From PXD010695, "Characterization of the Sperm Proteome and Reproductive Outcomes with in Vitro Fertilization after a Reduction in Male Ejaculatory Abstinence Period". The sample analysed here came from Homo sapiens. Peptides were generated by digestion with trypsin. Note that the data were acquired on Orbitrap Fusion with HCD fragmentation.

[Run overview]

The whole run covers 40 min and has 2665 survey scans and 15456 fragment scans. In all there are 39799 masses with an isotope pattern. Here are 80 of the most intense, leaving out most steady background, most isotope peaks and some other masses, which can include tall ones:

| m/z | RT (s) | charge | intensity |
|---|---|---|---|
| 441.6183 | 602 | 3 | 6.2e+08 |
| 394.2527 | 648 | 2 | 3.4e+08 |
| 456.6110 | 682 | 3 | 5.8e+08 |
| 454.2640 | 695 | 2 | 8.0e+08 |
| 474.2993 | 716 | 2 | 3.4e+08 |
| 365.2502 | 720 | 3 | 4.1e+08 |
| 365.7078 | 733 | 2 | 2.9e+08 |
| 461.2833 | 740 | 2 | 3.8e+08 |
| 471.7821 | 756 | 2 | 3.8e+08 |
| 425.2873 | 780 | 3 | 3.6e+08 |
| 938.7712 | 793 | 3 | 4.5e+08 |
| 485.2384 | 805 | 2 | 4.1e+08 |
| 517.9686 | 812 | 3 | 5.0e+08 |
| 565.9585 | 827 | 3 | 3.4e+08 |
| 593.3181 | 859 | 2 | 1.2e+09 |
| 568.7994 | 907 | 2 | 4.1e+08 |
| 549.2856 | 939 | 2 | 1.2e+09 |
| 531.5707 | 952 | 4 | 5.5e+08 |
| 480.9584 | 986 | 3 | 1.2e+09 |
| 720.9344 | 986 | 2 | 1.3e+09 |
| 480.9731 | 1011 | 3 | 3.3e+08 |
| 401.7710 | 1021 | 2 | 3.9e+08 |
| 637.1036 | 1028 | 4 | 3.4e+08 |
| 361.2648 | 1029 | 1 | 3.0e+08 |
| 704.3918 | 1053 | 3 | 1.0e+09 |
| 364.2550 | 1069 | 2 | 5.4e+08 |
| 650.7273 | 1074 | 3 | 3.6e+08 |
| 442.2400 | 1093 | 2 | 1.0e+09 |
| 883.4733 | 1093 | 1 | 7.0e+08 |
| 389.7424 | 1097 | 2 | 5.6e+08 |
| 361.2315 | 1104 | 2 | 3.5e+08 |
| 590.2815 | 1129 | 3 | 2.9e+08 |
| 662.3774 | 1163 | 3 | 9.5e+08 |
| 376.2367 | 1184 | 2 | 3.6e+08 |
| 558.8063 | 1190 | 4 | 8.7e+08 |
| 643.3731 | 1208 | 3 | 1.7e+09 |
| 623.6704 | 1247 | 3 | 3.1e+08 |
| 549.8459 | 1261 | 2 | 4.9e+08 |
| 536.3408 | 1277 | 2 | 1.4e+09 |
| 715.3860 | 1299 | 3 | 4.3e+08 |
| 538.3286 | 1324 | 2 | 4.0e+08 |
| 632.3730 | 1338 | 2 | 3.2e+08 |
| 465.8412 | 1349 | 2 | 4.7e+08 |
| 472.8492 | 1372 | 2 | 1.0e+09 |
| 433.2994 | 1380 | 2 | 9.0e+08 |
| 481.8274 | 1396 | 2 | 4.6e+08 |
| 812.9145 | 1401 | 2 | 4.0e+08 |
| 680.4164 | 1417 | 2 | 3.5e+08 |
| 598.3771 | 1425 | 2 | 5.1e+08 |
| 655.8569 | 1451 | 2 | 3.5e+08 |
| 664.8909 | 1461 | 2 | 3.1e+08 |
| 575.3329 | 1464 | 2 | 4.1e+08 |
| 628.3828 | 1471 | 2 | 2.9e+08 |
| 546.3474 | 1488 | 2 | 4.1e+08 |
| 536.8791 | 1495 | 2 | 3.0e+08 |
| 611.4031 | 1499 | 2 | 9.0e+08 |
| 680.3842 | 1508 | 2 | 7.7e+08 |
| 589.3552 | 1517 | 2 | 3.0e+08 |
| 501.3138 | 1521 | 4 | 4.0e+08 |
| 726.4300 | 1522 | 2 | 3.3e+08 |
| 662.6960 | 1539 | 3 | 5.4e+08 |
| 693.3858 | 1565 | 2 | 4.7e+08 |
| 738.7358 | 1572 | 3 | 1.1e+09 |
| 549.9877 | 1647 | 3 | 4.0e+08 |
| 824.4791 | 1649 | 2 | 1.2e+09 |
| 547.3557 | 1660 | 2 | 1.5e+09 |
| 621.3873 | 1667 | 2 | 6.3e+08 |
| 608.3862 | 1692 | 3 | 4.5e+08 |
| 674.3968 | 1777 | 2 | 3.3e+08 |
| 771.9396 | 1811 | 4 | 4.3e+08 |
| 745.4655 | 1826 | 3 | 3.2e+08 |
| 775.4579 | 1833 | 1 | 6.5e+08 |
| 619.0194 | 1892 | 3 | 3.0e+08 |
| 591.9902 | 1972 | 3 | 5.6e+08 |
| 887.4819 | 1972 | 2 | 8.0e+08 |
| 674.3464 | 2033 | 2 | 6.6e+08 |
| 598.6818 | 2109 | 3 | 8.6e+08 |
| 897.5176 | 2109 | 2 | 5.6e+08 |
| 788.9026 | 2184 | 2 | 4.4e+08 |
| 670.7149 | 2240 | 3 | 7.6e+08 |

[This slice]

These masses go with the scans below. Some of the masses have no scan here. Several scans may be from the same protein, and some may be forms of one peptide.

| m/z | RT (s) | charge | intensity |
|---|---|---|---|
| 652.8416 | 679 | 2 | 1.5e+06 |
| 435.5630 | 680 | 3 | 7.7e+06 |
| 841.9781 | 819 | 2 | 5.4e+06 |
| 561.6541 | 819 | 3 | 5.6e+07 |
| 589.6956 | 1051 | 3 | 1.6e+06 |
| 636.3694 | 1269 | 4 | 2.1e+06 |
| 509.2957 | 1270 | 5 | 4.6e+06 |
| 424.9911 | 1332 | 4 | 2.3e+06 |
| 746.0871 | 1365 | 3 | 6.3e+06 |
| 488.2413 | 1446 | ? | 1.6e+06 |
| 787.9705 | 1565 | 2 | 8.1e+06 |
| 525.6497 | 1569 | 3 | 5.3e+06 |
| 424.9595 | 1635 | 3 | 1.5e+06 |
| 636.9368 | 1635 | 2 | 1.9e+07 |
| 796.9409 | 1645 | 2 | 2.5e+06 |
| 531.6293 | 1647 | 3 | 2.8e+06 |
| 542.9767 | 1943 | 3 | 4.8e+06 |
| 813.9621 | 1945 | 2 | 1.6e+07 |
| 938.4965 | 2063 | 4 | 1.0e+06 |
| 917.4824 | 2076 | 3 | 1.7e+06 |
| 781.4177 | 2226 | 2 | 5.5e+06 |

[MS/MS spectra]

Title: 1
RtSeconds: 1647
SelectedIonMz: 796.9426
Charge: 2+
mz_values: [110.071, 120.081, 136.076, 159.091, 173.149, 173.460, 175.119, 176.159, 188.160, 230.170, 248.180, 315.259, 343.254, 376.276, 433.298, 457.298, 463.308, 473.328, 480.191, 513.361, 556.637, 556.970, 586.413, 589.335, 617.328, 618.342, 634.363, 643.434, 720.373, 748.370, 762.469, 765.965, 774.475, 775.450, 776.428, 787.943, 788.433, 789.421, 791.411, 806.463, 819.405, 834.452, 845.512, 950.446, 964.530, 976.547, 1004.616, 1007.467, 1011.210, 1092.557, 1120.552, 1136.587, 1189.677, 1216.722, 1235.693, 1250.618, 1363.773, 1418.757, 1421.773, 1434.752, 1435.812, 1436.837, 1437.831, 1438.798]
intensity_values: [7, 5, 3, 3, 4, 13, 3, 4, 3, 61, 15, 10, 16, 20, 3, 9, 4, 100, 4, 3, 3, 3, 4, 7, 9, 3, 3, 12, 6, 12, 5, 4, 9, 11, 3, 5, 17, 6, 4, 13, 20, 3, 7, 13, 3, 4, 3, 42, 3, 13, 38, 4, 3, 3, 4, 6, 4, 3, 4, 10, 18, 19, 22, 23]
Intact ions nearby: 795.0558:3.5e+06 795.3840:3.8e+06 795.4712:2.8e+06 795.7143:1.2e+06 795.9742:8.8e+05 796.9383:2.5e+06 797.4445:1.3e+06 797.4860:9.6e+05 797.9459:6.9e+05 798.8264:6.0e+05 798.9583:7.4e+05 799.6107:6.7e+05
Matches:
  [TMT6plex]-LNC[Carbamidomethyl]MAMGIPK[TMT6plex] | 0.99
From: Matrix-remodeling-associated protein 5 (MXRA5, Q9NR99)
Peak assignments: 230.170 whole tag | 315.259 a1 | 343.254 b1 | 376.276 y1 | 457.298 b2 | 473.328 y2 | 586.413 y3 | 589.335 a3 | 617.328 b3 | 643.434 y4 | 720.373 a4 | 748.370 b4 | 774.475 y5 | 788.433 parent-NH3^2+ | 791.411 a5 | 819.405 b5 | 845.512 y6 | 950.446 b6 | 976.547 y7 | 1007.467 b7 | 1092.557 a8 | 1120.552 b8 | 1136.587 y8 | 1250.618 y9

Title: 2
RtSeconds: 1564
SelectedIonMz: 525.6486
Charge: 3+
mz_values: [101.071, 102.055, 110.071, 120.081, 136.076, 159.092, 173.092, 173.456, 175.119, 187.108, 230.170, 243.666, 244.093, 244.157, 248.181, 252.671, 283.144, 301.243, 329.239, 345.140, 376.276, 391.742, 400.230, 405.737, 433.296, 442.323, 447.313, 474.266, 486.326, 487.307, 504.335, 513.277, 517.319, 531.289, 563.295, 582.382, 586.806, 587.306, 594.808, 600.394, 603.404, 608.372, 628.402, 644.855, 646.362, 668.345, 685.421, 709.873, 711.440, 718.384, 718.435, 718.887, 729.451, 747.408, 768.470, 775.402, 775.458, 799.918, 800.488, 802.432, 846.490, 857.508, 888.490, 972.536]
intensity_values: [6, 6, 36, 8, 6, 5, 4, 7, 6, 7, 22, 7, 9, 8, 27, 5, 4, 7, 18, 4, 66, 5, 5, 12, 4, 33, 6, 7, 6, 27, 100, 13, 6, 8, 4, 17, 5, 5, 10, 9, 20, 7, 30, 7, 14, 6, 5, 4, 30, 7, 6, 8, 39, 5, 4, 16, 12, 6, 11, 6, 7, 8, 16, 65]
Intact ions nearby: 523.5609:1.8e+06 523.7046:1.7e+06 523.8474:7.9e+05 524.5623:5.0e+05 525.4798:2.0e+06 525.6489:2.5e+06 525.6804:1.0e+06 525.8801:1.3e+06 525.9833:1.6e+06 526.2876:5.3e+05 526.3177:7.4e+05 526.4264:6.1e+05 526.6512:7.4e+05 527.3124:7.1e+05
Matches:
  [TMT6plex]-VIWTAGDVQK[TMT6plex] | 0.99
From: Geranylgeranyl transferase type-2 subunit alpha (RABGGTA, Q92696)
Peak assignments: 101.071 imm(Q) | 159.092 imm(W) | 173.092 internal-TA | 230.170 whole tag | 244.093 internal-AGD | 244.157 y2-NH3^2+ | 252.671 y2^2+ | 301.243 a1 | 329.239 b1 | 345.140 internal-TAGD | 376.276 y1 | 442.323 b2 | 486.326 y2-H2O | 487.307 y2-NH3 | 504.335 y2 | 603.404 y3 | 628.402 b3 | 711.440 b4-H2O | 718.435 y4 | 729.451 b4 | 775.458 y5 | 800.488 b5 | 846.490 y6 | 857.508 b6 | 972.536 b7

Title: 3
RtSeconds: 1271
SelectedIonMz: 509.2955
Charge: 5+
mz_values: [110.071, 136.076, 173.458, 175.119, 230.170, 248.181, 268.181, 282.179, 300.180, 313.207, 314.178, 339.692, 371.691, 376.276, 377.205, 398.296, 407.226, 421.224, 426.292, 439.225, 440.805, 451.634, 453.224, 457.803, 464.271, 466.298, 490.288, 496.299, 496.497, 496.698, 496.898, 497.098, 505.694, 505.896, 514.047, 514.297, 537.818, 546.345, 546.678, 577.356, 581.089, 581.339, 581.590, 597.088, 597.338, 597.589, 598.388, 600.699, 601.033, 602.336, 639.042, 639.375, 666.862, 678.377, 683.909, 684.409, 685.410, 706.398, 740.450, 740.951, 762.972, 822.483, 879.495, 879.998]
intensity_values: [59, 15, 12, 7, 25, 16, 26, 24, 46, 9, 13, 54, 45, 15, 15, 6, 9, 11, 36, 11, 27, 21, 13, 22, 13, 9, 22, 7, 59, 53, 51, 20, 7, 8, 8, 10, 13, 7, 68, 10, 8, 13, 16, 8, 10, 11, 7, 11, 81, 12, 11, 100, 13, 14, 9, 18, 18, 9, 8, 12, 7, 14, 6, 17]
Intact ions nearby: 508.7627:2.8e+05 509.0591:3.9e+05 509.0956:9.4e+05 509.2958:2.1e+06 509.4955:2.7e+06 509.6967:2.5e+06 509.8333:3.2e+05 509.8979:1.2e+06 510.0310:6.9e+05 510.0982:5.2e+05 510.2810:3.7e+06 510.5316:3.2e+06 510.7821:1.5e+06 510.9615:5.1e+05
Matches:
  [TMT6plex]-M[Oxidation]LHDYIGDK[TMT6plex]DFK[TMT6plex]K[TMT6plex] | 0.99
From: Puromycin-sensitive aminopeptidase (NPEPPS, P55786) (or a close relative)
Peak assignments: 110.071 imm(H) | 136.076 imm(Y) | 230.170 whole tag | 314.178 b3^2+ | 371.691 b4^2+ | 376.276 y1 | 377.205 b1 | 426.292 b2-CH4SO | 440.805 y3^2+ | 451.634 y5^3+ | 453.224 b5^2+ | 490.288 b2 | 496.497 parent-CH4SO^5+ | 496.698 parent-CH4SO^5+ 13C | 496.898 parent-CH4SO^5+ 13C2 | 497.098 parent-CH4SO^5+ 13C3 | 505.694 parent-H2O^5+ | 505.896 parent-NH3^5+ | 546.678 y8^3+ | 601.033 y9^3+ | 639.375 y10^3+ | 678.377 b4-CH4SO | 762.972 y7^2+

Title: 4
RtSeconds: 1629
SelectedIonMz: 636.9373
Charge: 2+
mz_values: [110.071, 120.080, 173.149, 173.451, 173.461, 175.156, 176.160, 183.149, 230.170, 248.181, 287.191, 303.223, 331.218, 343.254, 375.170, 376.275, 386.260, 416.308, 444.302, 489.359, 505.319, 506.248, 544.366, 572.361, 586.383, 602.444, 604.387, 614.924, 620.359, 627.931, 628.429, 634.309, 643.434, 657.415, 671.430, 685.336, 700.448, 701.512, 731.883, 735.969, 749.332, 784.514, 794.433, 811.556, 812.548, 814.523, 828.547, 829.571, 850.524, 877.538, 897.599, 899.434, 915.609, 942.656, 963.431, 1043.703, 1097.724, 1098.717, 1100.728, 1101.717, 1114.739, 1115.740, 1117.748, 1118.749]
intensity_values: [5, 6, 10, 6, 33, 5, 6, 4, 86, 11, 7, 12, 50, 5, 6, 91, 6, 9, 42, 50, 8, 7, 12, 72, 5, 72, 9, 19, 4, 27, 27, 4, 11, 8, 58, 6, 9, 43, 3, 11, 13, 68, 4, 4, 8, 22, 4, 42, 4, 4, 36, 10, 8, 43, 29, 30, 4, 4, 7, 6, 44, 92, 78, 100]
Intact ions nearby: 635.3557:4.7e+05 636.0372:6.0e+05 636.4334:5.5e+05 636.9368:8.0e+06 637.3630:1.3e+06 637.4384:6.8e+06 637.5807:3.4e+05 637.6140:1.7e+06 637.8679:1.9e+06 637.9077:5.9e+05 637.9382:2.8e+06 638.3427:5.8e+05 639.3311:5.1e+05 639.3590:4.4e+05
Matches:
  [TMT6plex]-TLQVLIK[TMT6plex] | 0.95
From: Nucleoporin p54 (NUP54, Q7Z3B4) (or a close relative)
Peak assignments: 230.170 whole tag | 303.223 a1 | 331.218 b1 | 376.275 y1 | 416.308 a2 | 444.302 b2 | 489.359 y2 | 544.366 a3 | 572.361 b3 | 602.444 y3 | 627.931 parent-H2O^2+ | 628.429 parent-NH3^2+ | 643.434 a4 | 671.430 b4 | 701.512 y4 | 784.514 b5 | 812.548 y5-NH3 | 829.571 y5 | 897.599 b6 | 942.656 y6
Likely also present: [TMT6plex]-EM[Oxidation]QDVDLAEVK[TMT6plex]PLVEK[TMT6plex] (4+, m/z 637.37): 505.319 y2 | 506.248 b2 | 604.387 y3 | 634.309 b3 | 749.332 b4 | 814.523 y5 | 963.431 b6

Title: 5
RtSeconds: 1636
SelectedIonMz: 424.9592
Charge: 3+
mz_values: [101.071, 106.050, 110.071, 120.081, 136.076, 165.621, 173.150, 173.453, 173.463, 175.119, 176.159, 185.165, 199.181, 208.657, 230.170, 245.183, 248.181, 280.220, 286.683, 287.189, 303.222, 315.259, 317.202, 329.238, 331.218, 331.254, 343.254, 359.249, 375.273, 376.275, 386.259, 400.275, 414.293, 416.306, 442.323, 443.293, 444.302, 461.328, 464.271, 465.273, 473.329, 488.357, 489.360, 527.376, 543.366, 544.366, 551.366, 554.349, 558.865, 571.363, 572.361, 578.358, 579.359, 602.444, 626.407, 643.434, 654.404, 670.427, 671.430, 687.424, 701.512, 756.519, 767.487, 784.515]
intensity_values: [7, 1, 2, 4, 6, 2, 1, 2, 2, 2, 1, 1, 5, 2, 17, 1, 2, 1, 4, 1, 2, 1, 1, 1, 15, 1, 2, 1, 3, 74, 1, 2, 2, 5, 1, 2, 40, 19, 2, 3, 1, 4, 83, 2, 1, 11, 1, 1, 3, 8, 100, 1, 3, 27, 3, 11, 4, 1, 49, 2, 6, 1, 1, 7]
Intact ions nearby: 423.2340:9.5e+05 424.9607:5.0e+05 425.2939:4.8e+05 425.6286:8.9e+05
Same neutral mass as scan 4, at another charge and at about the same time. Recurring here: scan 4's b2, b3, b4, b5, y1, y2, y3 and y4.
Matches:
  [TMT6plex]-TLQVLIK[TMT6plex] | 0.95
From: Nucleoporin p54 (NUP54, Q7Z3B4) (or a close relative)
Peak assignments: 101.071 imm(Q) | 230.170 whole tag | 245.183 y2^2+ | 303.222 a1 | 331.218 b1 | 359.249 y1-NH3 | 376.275 y1 | 416.306 a2 | 444.302 b2 | 489.360 y2 | 544.366 a3 | 554.349 b3-H2O | 572.361 b3 | 602.444 y3 | 643.434 a4 | 654.404 b4-NH3 | 671.430 b4 | 701.512 y4 | 756.519 a5 | 767.487 b5-NH3 | 784.515 b5

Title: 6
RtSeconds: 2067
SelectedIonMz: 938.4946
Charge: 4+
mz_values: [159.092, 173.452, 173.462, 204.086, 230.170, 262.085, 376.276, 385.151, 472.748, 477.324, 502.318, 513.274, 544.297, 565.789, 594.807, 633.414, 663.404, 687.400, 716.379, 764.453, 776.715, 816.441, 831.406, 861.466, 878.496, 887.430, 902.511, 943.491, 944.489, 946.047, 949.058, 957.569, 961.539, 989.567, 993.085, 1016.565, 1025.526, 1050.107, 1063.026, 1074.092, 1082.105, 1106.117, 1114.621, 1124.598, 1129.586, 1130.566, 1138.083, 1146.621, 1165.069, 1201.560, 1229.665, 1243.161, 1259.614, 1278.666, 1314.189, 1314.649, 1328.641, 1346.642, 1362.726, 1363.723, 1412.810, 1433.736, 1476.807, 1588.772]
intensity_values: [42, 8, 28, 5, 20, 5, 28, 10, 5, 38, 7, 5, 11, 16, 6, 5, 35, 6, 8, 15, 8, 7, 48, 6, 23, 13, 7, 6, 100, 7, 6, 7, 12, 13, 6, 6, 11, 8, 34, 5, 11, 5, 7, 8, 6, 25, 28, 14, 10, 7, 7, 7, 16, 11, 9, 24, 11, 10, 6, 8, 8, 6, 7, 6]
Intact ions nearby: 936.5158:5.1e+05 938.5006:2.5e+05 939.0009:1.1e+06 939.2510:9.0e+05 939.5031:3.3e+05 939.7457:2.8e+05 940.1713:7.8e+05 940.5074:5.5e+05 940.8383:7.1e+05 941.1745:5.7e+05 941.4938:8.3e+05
Matches:
  [TMT6plex]-NAATEDLWESLENASGK[TMT6plex]PIAAVM[Oxidation]NTWTK[TMT6plex] | 0.99
From: Puromycin-sensitive aminopeptidase (NPEPPS, P55786)
Peak assignments: 159.092 imm(W) | 230.170 whole tag | 262.085 internal-M[Oxidation]N | 376.276 y1 | 477.324 y2 | 502.318 internal-SGK[TMT6plex] | 513.274 y6^2+ | 663.404 y3 | 716.379 b5 | 764.453 y4 | 831.406 b6 | 861.466 y5-NH3 | 878.496 y5 | 944.489 b7 | 946.047 y13^2+ | 957.569 y14-CH4SO^2+ | 989.567 y14^2+ | 1016.565 y15-NH3^2+ | 1025.526 y6 | 1050.107 y16-CH4SO^2+ | 1082.105 y16^2+ | 1114.621 y17-CH4SO^2+ | 1124.598 y7 | 1130.566 b8 | 1138.083 b17^2+ | 1146.621 y17^2+ | 1243.161 b19^2+ | 1259.614 b9 | 1278.666 b20^2+ | 1314.189 b21^2+ | 1328.641 b10-H2O | 1346.642 b10 | 1362.726 y10-NH3 | 1363.723 b22^2+ | 1412.810 y11-CH4SO | 1476.807 y11 | 1588.772 b12

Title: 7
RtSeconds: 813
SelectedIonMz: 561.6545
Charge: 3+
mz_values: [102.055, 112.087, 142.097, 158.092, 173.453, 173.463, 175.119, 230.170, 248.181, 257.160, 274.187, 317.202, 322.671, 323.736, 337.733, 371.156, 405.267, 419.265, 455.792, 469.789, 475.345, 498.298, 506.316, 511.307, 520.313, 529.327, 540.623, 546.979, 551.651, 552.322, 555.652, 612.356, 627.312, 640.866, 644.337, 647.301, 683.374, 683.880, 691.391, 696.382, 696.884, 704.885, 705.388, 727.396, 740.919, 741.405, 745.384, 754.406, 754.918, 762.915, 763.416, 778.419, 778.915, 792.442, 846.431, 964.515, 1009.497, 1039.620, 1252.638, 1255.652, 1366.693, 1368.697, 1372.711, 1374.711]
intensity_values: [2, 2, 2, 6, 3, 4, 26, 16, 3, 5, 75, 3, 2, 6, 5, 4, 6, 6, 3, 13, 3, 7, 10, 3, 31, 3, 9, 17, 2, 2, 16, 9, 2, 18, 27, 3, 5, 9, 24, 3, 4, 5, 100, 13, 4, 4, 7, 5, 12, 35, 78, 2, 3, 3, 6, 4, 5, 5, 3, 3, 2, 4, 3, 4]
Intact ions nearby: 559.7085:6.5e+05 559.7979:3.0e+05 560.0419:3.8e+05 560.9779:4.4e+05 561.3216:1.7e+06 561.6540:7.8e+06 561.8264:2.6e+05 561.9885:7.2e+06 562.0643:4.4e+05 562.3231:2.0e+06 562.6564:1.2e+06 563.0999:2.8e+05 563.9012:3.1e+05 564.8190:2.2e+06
Matches:
  [TMT6plex]-SK[TMT6plex]YTTPSGEVR | 0.99
From: Puromycin-sensitive aminopeptidase (NPEPPS, P55786) (or a close relative)
Peak assignments: 102.055 imm(E) | 112.087 imm(R-NH3) | 158.092 y1-NH3 | 175.119 y1 | 230.170 whole tag | 257.160 y2-NH3 | 274.187 y2 | 317.202 b1 | 322.671 y6^2+ | 337.733 b2^2+ | 371.156 internal-PSGE | 419.265 b3^2+ | 469.789 b4^2+ | 511.307 b5-H2O^2+ | 520.313 b5^2+ | 555.652 parent-H2O^3+ | 612.356 b7^2+ | 627.312 y6-NH3 | 640.866 b8^2+ | 644.337 y6 | 683.880 y10^2+ | 696.382 b9-H2O^2+ | 696.884 b9-H2O^2+ 13C | 705.388 b9^2+ | 745.384 y7 | 754.918 b10^2+ | 846.431 y8 | 1009.497 y9 | 1039.620 b5

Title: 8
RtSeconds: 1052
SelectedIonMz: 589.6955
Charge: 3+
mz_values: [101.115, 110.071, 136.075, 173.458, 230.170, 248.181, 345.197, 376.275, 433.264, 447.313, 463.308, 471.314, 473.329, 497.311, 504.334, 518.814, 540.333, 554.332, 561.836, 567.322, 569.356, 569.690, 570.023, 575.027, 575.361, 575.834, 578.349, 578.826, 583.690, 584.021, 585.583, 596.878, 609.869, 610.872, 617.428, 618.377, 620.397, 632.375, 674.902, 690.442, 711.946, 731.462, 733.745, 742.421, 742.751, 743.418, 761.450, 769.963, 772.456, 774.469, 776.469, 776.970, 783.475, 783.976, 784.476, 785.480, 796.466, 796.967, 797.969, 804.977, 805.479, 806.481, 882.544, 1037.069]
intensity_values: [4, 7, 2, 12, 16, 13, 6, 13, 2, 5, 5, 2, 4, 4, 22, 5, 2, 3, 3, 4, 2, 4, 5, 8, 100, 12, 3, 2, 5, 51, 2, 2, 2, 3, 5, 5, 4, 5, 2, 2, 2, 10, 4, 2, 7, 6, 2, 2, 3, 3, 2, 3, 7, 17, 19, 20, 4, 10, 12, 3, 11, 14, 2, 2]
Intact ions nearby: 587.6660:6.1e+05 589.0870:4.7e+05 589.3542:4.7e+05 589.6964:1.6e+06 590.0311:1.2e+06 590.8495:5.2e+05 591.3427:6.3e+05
Matches:
  [TMT6plex]-K[TMT6plex]DYELRQK[TMT6plex] | 0.35
  [TMT6plex]-DK[TMT6plex]YELRQK[TMT6plex] | 0.05
From: Guanylyl cyclase C (GUCY2C, P25092), if the peptide is right
Peak assignments under the best match: 136.075 imm(Y) | 230.170 whole tag | 376.275 y1 | 433.264 b3^2+ | 504.334 y2 | 554.332 b5^2+ | 583.690 parent-H2O^3+ | 584.021 parent-NH3^3+ | 632.375 b6^2+

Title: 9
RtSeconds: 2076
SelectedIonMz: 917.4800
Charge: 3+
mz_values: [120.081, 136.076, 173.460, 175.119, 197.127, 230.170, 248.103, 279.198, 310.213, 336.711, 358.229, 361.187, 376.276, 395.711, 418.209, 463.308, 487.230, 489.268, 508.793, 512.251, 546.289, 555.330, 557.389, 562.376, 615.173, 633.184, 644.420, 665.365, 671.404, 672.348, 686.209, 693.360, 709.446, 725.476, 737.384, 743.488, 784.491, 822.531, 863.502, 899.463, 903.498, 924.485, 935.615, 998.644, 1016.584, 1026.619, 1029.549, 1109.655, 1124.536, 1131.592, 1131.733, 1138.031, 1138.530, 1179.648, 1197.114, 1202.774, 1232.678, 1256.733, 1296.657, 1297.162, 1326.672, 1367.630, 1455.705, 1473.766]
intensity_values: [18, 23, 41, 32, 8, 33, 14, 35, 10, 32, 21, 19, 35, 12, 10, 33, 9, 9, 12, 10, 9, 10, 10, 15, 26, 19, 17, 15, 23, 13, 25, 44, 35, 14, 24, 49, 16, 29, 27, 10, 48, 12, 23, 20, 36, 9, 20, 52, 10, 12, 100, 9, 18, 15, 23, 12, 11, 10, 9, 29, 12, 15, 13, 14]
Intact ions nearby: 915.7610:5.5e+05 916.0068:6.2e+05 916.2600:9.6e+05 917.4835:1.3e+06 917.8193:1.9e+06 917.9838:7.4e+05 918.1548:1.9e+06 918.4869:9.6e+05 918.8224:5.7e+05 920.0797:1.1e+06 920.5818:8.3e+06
Matches:
  [TMT6plex]-QMGFPLIYVEAEQVEDDRLLR | 0.90
From: Puromycin-sensitive aminopeptidase (NPEPPS, P55786)
Peak assignments: 120.081 imm(F) | 136.076 imm(Y) | 175.119 y1 | 230.170 whole tag | 279.198 y4^2+ | 336.711 y5^2+ | 358.229 b1 | 489.268 b2 | 546.289 b3 | 557.389 y4 | 665.365 a4 | 672.348 y11^2+ | 693.360 b4 | 899.463 y7-NH3 | 903.498 b6 | 924.485 y15^2+ | 1016.584 b7 | 1029.549 y17^2+ | 1131.592 y19^2+ | 1179.648 b8 | 1197.114 y20^2+ | 1326.672 y11-NH3 | 1455.705 y12-NH3

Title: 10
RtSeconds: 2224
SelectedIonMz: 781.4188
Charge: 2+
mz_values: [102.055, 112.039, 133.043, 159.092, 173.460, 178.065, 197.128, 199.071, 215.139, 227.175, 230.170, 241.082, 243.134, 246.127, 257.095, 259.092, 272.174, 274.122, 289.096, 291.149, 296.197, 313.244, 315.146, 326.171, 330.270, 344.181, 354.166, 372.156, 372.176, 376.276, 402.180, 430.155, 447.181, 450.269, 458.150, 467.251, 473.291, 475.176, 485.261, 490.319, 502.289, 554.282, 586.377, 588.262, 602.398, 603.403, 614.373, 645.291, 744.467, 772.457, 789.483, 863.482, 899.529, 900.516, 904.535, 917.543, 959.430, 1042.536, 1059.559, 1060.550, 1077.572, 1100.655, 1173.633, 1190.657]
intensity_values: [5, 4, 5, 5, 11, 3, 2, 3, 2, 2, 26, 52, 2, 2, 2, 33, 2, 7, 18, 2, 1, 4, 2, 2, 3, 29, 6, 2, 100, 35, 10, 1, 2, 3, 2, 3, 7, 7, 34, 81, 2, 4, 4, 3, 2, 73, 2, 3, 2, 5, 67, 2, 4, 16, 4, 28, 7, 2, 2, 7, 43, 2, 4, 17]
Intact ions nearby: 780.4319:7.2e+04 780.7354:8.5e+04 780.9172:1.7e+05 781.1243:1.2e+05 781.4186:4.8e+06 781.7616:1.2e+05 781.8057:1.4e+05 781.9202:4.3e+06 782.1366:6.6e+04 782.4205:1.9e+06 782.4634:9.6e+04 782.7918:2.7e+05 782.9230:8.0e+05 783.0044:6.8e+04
Matches:
  [Acetyl]-SEILC[Carbamidomethyl]QWLNK[TMT6plex] | 0.99
From: Sperm flagellar protein 2 (SPEF2, Q9C093)
Peak assignments: 102.055 a1 | 133.043 imm(C(cam)) | 159.092 imm(W) | 215.139 internal-EI-CO | 227.175 internal-IL | 230.170 whole tag | 241.082 b2-H2O | 243.134 internal-EI | 246.127 internal-LC[Carbamidomethyl]-CO | 259.092 b2 | 274.122 internal-LC[Carbamidomethyl] | 289.096 internal-C[Carbamidomethyl]Q | 315.146 internal-QW | 344.181 a3 | 354.166 b3-H2O | 372.176 b3 | 376.276 y1 | 402.180 internal-LC[Carbamidomethyl]Q | 467.251 b4-H2O | 473.291 y2-NH3 | 475.176 internal-C[Carbamidomethyl]QW | 485.261 b4 | 490.319 y2 | 586.377 y3-NH3 | 588.262 internal-LC[Carbamidomethyl]QW | 603.403 y3 | 645.291 b5 | 772.457 y4-NH3 | 789.483 y4 | 900.516 y5-NH3 | 917.543 y5 | 959.430 b7 | 1060.550 y6-NH3 | 1077.572 y6 | 1173.633 y7-NH3 | 1190.657 y7

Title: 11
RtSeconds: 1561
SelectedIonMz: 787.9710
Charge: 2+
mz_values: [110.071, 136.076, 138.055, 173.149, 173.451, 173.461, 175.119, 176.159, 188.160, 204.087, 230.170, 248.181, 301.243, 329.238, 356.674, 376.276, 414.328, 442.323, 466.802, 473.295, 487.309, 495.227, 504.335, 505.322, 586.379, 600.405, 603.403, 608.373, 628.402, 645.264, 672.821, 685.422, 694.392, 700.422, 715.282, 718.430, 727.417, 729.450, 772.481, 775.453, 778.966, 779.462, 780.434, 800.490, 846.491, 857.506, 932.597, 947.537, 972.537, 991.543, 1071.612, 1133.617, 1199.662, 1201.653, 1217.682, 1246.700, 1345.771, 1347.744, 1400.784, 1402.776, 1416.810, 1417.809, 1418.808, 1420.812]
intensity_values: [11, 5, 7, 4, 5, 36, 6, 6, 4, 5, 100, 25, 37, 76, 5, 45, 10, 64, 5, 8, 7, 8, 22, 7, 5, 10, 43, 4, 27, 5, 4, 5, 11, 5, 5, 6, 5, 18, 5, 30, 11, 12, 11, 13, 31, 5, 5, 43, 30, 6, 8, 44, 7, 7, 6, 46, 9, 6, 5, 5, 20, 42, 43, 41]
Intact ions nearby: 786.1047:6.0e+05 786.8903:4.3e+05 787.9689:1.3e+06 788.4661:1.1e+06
The same neutral mass as scan 2, in a different charge state and at about the same time. Recurring here: scan 2's b6, b7, y1, y2, y3, y4, y5 and y6.
Matches:
  [TMT6plex]-VIWTAGDVQK[TMT6plex] | 0.99
From: Geranylgeranyl transferase type-2 subunit alpha (RABGGTA, Q92696)
Peak assignments: 230.170 whole tag | 301.243 a1 | 329.238 b1 | 376.276 y1 | 414.328 a2 | 442.323 b2 | 487.309 y2-NH3 | 504.335 y2 | 586.379 y3-NH3 | 600.405 a3 | 603.403 y3 | 628.402 b3 | 700.422 y4-H2O | 718.430 y4 | 729.450 b4 | 775.453 y5 | 778.966 parent-H2O^2+ | 779.462 parent-NH3^2+ | 800.490 b5 | 846.491 y6 | 857.506 b6 | 947.537 y7 | 972.537 b7 | 1071.612 b8 | 1133.617 y8 | 1199.662 b9 | 1246.700 y9

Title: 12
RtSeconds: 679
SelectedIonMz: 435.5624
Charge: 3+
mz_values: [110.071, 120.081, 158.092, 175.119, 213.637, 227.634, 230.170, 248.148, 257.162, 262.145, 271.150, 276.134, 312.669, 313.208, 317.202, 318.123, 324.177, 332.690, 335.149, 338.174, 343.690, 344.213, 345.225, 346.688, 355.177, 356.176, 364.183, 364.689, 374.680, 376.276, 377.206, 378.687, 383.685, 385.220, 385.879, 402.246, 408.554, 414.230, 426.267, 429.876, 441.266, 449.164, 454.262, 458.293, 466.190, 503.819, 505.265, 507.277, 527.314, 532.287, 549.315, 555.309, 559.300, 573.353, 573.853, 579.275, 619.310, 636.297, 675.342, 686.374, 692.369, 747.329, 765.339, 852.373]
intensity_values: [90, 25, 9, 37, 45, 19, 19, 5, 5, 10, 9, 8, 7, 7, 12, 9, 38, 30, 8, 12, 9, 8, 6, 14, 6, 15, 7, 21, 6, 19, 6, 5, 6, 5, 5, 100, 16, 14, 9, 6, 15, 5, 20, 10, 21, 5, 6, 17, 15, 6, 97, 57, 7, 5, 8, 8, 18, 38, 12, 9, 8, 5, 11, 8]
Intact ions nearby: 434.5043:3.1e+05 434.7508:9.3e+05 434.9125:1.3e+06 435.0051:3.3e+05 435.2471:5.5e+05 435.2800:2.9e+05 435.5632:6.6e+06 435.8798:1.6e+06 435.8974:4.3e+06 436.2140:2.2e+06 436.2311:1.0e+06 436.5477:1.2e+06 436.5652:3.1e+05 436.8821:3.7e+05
Matches:
  [TMT6plex]-M[Oxidation]QNHFGAVR | 0.99
From: Nucleoporin p54 (NUP54, Q7Z3B4)
Peak assignments: 110.071 imm(H) | 120.081 imm(F) | 158.092 y1-NH3 | 175.119 y1 | 230.170 whole tag | 257.162 y2-NH3 | 276.134 internal-FGA | 343.690 y6^2+ | 345.225 y3 | 377.206 b1 | 378.687 b4^2+ | 385.220 y4-NH3 | 402.246 y4 | 414.230 parent-CH4SO^3+ | 441.266 b2-CH4SO | 505.265 b2 | 532.287 y5-NH3 | 549.315 y5 | 555.309 b3-CH4SO | 619.310 b3 | 686.374 y6 | 692.369 b4-CH4SO

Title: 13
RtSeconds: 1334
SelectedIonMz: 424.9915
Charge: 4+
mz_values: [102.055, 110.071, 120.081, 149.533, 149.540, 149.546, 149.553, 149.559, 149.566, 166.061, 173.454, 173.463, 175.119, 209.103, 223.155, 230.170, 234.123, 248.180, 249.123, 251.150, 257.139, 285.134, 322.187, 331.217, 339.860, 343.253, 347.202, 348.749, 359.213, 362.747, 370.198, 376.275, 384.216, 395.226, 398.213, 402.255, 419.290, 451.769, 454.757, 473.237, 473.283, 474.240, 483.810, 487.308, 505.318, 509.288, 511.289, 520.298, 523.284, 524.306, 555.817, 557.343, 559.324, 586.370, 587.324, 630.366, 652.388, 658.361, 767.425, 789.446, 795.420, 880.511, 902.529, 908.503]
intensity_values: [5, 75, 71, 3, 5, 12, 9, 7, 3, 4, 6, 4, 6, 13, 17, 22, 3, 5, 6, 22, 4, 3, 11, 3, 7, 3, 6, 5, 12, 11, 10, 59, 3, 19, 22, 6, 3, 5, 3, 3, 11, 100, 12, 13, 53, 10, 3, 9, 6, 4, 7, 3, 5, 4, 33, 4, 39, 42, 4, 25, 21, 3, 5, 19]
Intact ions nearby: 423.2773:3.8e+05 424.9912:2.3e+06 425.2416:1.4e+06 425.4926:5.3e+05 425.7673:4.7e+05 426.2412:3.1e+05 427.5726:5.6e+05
Matches:
  [TMT6plex]-EDLAHLHFEK[TMT6plex] | 0.99
From: Sperm flagellar protein 2 (SPEF2, Q9C093)
Peak assignments: 102.055 imm(E) | 110.071 imm(H) | 120.081 imm(F) | 209.103 internal-AH | 223.155 internal-HL-CO | 230.170 whole tag | 251.150 internal-HL | 257.139 internal-HF-CO | 285.134 internal-HF | 322.187 internal-LAH | 331.217 a1 | 347.202 y6^3+ | 359.213 b1 | 376.275 y1 | 395.226 y4^2+ | 398.213 b5^2+ | 451.769 y5^2+ | 454.757 b6^2+ | 474.240 b2 | 487.308 y2-H2O | 505.318 y2 | 511.289 y6-H2O^2+ | 520.298 y6^2+ | 523.284 b7^2+ | 555.817 y7^2+ | 559.324 a3 | 587.324 b3 | 630.366 a4 | 652.388 y3 | 658.361 b4 | 767.425 a5 | 789.446 y4 | 795.420 b5 | 880.511 a6 | 902.529 y5 | 908.503 b6

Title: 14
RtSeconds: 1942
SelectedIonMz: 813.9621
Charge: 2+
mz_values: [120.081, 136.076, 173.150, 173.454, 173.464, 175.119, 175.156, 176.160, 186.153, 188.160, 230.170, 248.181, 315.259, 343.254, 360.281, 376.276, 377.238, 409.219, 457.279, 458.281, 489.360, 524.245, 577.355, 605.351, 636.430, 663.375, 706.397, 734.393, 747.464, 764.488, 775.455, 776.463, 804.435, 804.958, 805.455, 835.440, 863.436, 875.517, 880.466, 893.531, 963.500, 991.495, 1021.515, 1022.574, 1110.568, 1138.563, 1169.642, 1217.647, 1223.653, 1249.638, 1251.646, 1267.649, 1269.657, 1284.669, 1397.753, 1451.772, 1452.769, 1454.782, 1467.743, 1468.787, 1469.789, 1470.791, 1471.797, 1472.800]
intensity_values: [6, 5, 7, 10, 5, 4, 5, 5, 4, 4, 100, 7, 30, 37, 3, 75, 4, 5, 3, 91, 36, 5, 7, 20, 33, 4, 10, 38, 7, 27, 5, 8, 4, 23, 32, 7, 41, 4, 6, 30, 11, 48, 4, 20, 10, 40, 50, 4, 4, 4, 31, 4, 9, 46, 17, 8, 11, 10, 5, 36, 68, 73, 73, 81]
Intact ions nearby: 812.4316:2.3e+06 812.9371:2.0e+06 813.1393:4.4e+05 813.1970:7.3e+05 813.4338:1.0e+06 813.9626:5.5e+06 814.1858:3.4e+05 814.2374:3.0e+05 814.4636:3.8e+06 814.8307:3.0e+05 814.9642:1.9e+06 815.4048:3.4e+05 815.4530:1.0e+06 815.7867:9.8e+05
Matches:
  [TMT6plex]-IDFEEQFLK[TMT6plex] | 0.99
From: Sperm flagellar protein 2 (SPEF2, Q9C093)
Peak assignments: 120.081 imm(F) | 230.170 whole tag | 315.259 a1 | 343.254 b1 | 376.276 y1 | 458.281 b2 | 489.360 y2 | 577.355 a3 | 605.351 b3 | 636.430 y3 | 706.397 a4 | 734.393 b4 | 747.464 y4-NH3 | 764.488 y4 | 804.958 parent-H2O^2+ | 805.455 parent-NH3^2+ | 835.440 a5 | 863.436 b5 | 875.517 y5-H2O | 893.531 y5 | 963.500 a6 | 991.495 b6 | 1022.574 y6 | 1110.568 a7 | 1138.563 b7 | 1169.642 y7 | 1223.653 a8 | 1251.646 b8 | 1267.649 y8-NH3 | 1284.669 y8

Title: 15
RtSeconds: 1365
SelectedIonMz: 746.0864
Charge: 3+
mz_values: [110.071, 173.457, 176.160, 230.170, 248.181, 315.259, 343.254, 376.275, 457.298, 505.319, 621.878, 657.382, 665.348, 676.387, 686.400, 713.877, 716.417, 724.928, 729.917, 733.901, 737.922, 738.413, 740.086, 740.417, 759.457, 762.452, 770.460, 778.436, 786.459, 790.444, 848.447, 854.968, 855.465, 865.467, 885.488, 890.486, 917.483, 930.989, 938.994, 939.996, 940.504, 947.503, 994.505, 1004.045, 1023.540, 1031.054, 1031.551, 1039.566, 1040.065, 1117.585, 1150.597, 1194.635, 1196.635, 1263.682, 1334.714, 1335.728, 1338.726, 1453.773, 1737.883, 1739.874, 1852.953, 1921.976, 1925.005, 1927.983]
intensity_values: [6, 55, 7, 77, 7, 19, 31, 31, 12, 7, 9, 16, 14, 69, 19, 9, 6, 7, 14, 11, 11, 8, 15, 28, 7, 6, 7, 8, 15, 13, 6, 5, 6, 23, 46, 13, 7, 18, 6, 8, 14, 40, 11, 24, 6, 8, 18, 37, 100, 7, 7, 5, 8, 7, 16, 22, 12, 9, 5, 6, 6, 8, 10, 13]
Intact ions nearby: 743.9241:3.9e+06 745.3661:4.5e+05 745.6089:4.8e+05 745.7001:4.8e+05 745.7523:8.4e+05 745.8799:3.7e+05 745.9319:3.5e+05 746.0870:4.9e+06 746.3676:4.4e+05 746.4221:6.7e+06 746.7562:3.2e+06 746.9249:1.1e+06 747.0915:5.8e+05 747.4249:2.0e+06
Matches:
  [TMT6plex]-INAEIDK[TMT6plex]ESLC[Carbamidomethyl]EK[TMT6plex] | 0.99
From: Sperm flagellar protein 2 (SPEF2, Q9C093)
Peak assignments: 230.170 whole tag | 315.259 a1 | 343.254 b1 | 376.275 y1 | 457.298 b2 | 505.319 y2 | 621.878 b7^2+ | 657.382 b4 | 665.348 y3 | 676.387 y7^2+ | 686.400 b8^2+ | 729.917 b9^2+ | 733.901 y8^2+ | 740.086 parent-H2O^3+ | 740.417 parent-NH3^3+ | 770.460 b5 | 778.436 y4 | 786.459 b10^2+ | 790.444 y9^2+ | 848.447 y5-NH3 | 854.968 y10^2+ | 855.465 y10^2+ 13C | 865.467 y5 | 885.488 b6 | 890.486 y11^2+ | 930.989 b12^2+ | 938.994 y12-NH3^2+ | 947.503 y12^2+ | 994.505 y6

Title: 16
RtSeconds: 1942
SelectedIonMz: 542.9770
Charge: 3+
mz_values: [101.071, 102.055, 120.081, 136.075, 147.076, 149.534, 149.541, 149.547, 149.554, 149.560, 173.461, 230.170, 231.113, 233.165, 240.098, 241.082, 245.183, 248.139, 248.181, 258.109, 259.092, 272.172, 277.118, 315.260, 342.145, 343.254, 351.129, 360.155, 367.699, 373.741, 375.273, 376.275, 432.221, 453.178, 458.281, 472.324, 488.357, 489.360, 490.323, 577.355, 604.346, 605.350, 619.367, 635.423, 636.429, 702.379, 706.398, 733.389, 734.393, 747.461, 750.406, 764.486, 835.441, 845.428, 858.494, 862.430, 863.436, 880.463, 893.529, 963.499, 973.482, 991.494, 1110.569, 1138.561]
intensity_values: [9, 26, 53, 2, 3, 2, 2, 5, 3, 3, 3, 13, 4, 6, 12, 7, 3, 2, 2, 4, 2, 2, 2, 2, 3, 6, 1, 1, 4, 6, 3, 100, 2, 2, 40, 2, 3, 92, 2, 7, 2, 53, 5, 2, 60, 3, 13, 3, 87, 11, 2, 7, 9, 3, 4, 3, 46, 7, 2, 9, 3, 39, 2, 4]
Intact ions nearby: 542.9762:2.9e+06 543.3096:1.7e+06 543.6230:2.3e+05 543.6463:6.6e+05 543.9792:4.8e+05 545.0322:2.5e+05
Same neutral mass as scan 14, in a different charge state and at about the same time. Shared peaks include that scan's b5, b6, b7, y1, y2, y3, y4 and y5.
Matches:
  [TMT6plex]-IDFEEQFLK[TMT6plex] | 0.99
From: Sperm flagellar protein 2 (SPEF2, Q9C093)
Peak assignments: 101.071 imm(Q) | 102.055 imm(E) | 120.081 imm(F) | 230.170 whole tag | 240.098 internal-EQ-H2O | 241.082 internal-EE-H2O | 245.183 y2^2+ | 258.109 internal-EQ | 259.092 internal-EE | 277.118 internal-FE | 315.260 a1 | 343.254 b1 | 376.275 y1 | 458.281 b2 | 489.360 y2 | 577.355 a3 | 605.350 b3 | 636.429 y3 | 706.398 a4 | 734.393 b4 | 747.461 y4-NH3 | 764.486 y4 | 835.441 a5 | 845.428 b5-H2O | 863.436 b5 | 893.529 y5 | 963.499 a6 | 973.482 b6-H2O | 991.494 b6 | 1110.569 a7 | 1138.561 b7

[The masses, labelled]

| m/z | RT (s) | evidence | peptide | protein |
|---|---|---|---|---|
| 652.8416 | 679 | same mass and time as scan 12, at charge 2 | [TMT6plex]-M[Oxidation]QNHFGAVR | NUP54 |
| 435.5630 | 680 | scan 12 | [TMT6plex]-M[Oxidation]QNHFGAVR | NUP54 |
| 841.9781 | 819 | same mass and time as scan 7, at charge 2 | [TMT6plex]-SK[TMT6plex]YTTPSGEVR | NPEPPS (or a close relative) |
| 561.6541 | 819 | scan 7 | [TMT6plex]-SK[TMT6plex]YTTPSGEVR | NPEPPS (or a close relative) |
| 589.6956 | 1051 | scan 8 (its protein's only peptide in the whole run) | [TMT6plex]-K[TMT6plex]DYELRQK[TMT6plex] (only a guess) | GUCY2C, if the peptide is right (rests on one peptide) |
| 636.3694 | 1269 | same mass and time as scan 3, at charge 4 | [TMT6plex]-M[Oxidation]LHDYIGDK[TMT6plex]DFK[TMT6plex]K[TMT6plex] | NPEPPS (or a close relative) |
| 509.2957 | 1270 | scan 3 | [TMT6plex]-M[Oxidation]LHDYIGDK[TMT6plex]DFK[TMT6plex]K[TMT6plex] | NPEPPS (or a close relative) |
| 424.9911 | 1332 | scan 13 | [TMT6plex]-EDLAHLHFEK[TMT6plex] | SPEF2 |
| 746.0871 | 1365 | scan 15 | [TMT6plex]-INAEIDK[TMT6plex]ESLC[Carbamidomethyl]EK[TMT6plex] | SPEF2 |
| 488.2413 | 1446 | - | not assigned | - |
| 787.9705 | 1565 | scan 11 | [TMT6plex]-VIWTAGDVQK[TMT6plex] | RABGGTA |
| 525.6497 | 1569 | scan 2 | [TMT6plex]-VIWTAGDVQK[TMT6plex] | RABGGTA |
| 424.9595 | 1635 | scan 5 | [TMT6plex]-TLQVLIK[TMT6plex] | NUP54 (or a close relative) |
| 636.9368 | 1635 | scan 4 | [TMT6plex]-TLQVLIK[TMT6plex] | NUP54 (or a close relative) |
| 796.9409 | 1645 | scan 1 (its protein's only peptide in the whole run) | [TMT6plex]-LNC[Carbamidomethyl]MAMGIPK[TMT6plex] | MXRA5 (rests on one peptide) |
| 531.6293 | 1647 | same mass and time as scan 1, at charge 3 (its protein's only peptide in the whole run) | [TMT6plex]-LNC[Carbamidomethyl]MAMGIPK[TMT6plex] | MXRA5 (rests on one peptide) |
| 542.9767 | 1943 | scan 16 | [TMT6plex]-IDFEEQFLK[TMT6plex] | SPEF2 |
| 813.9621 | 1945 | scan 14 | [TMT6plex]-IDFEEQFLK[TMT6plex] | SPEF2 |
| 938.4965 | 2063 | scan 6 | [TMT6plex]-NAATEDLWESLENASGK[TMT6plex]PIAAVM[Oxidation]NTWTK[TMT6plex] | NPEPPS |
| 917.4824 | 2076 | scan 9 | [TMT6plex]-QMGFPLIYVEAEQVEDDRLLR | NPEPPS |
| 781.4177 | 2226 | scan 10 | [Acetyl]-SEILC[Carbamidomethyl]QWLNK[TMT6plex] | SPEF2 |

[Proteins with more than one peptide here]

- Scans 3, 6, 7 and 9: 4 peptides of Puromycin-sensitive aminopeptidase (NPEPPS, P55786). These scans cover residues 162-172, 447-459 and 472-520 of its 919 residues. 2 of the peptides could also come from a close relative.
- Scans 4, 5 and 12: 2 peptides of Nucleoporin p54 (NUP54, Q7Z3B4). These scans cover residues 386-392 and 440-448 of its 507 residues. 1 of the peptides could also come from a close relative.
- Scans 10, 13, 14, 15 and 16: 4 peptides of Sperm flagellar protein 2 (SPEF2, Q9C093). These scans cover residues 2-11, 168-177, 397-405 and 861-873 of its 1822 residues.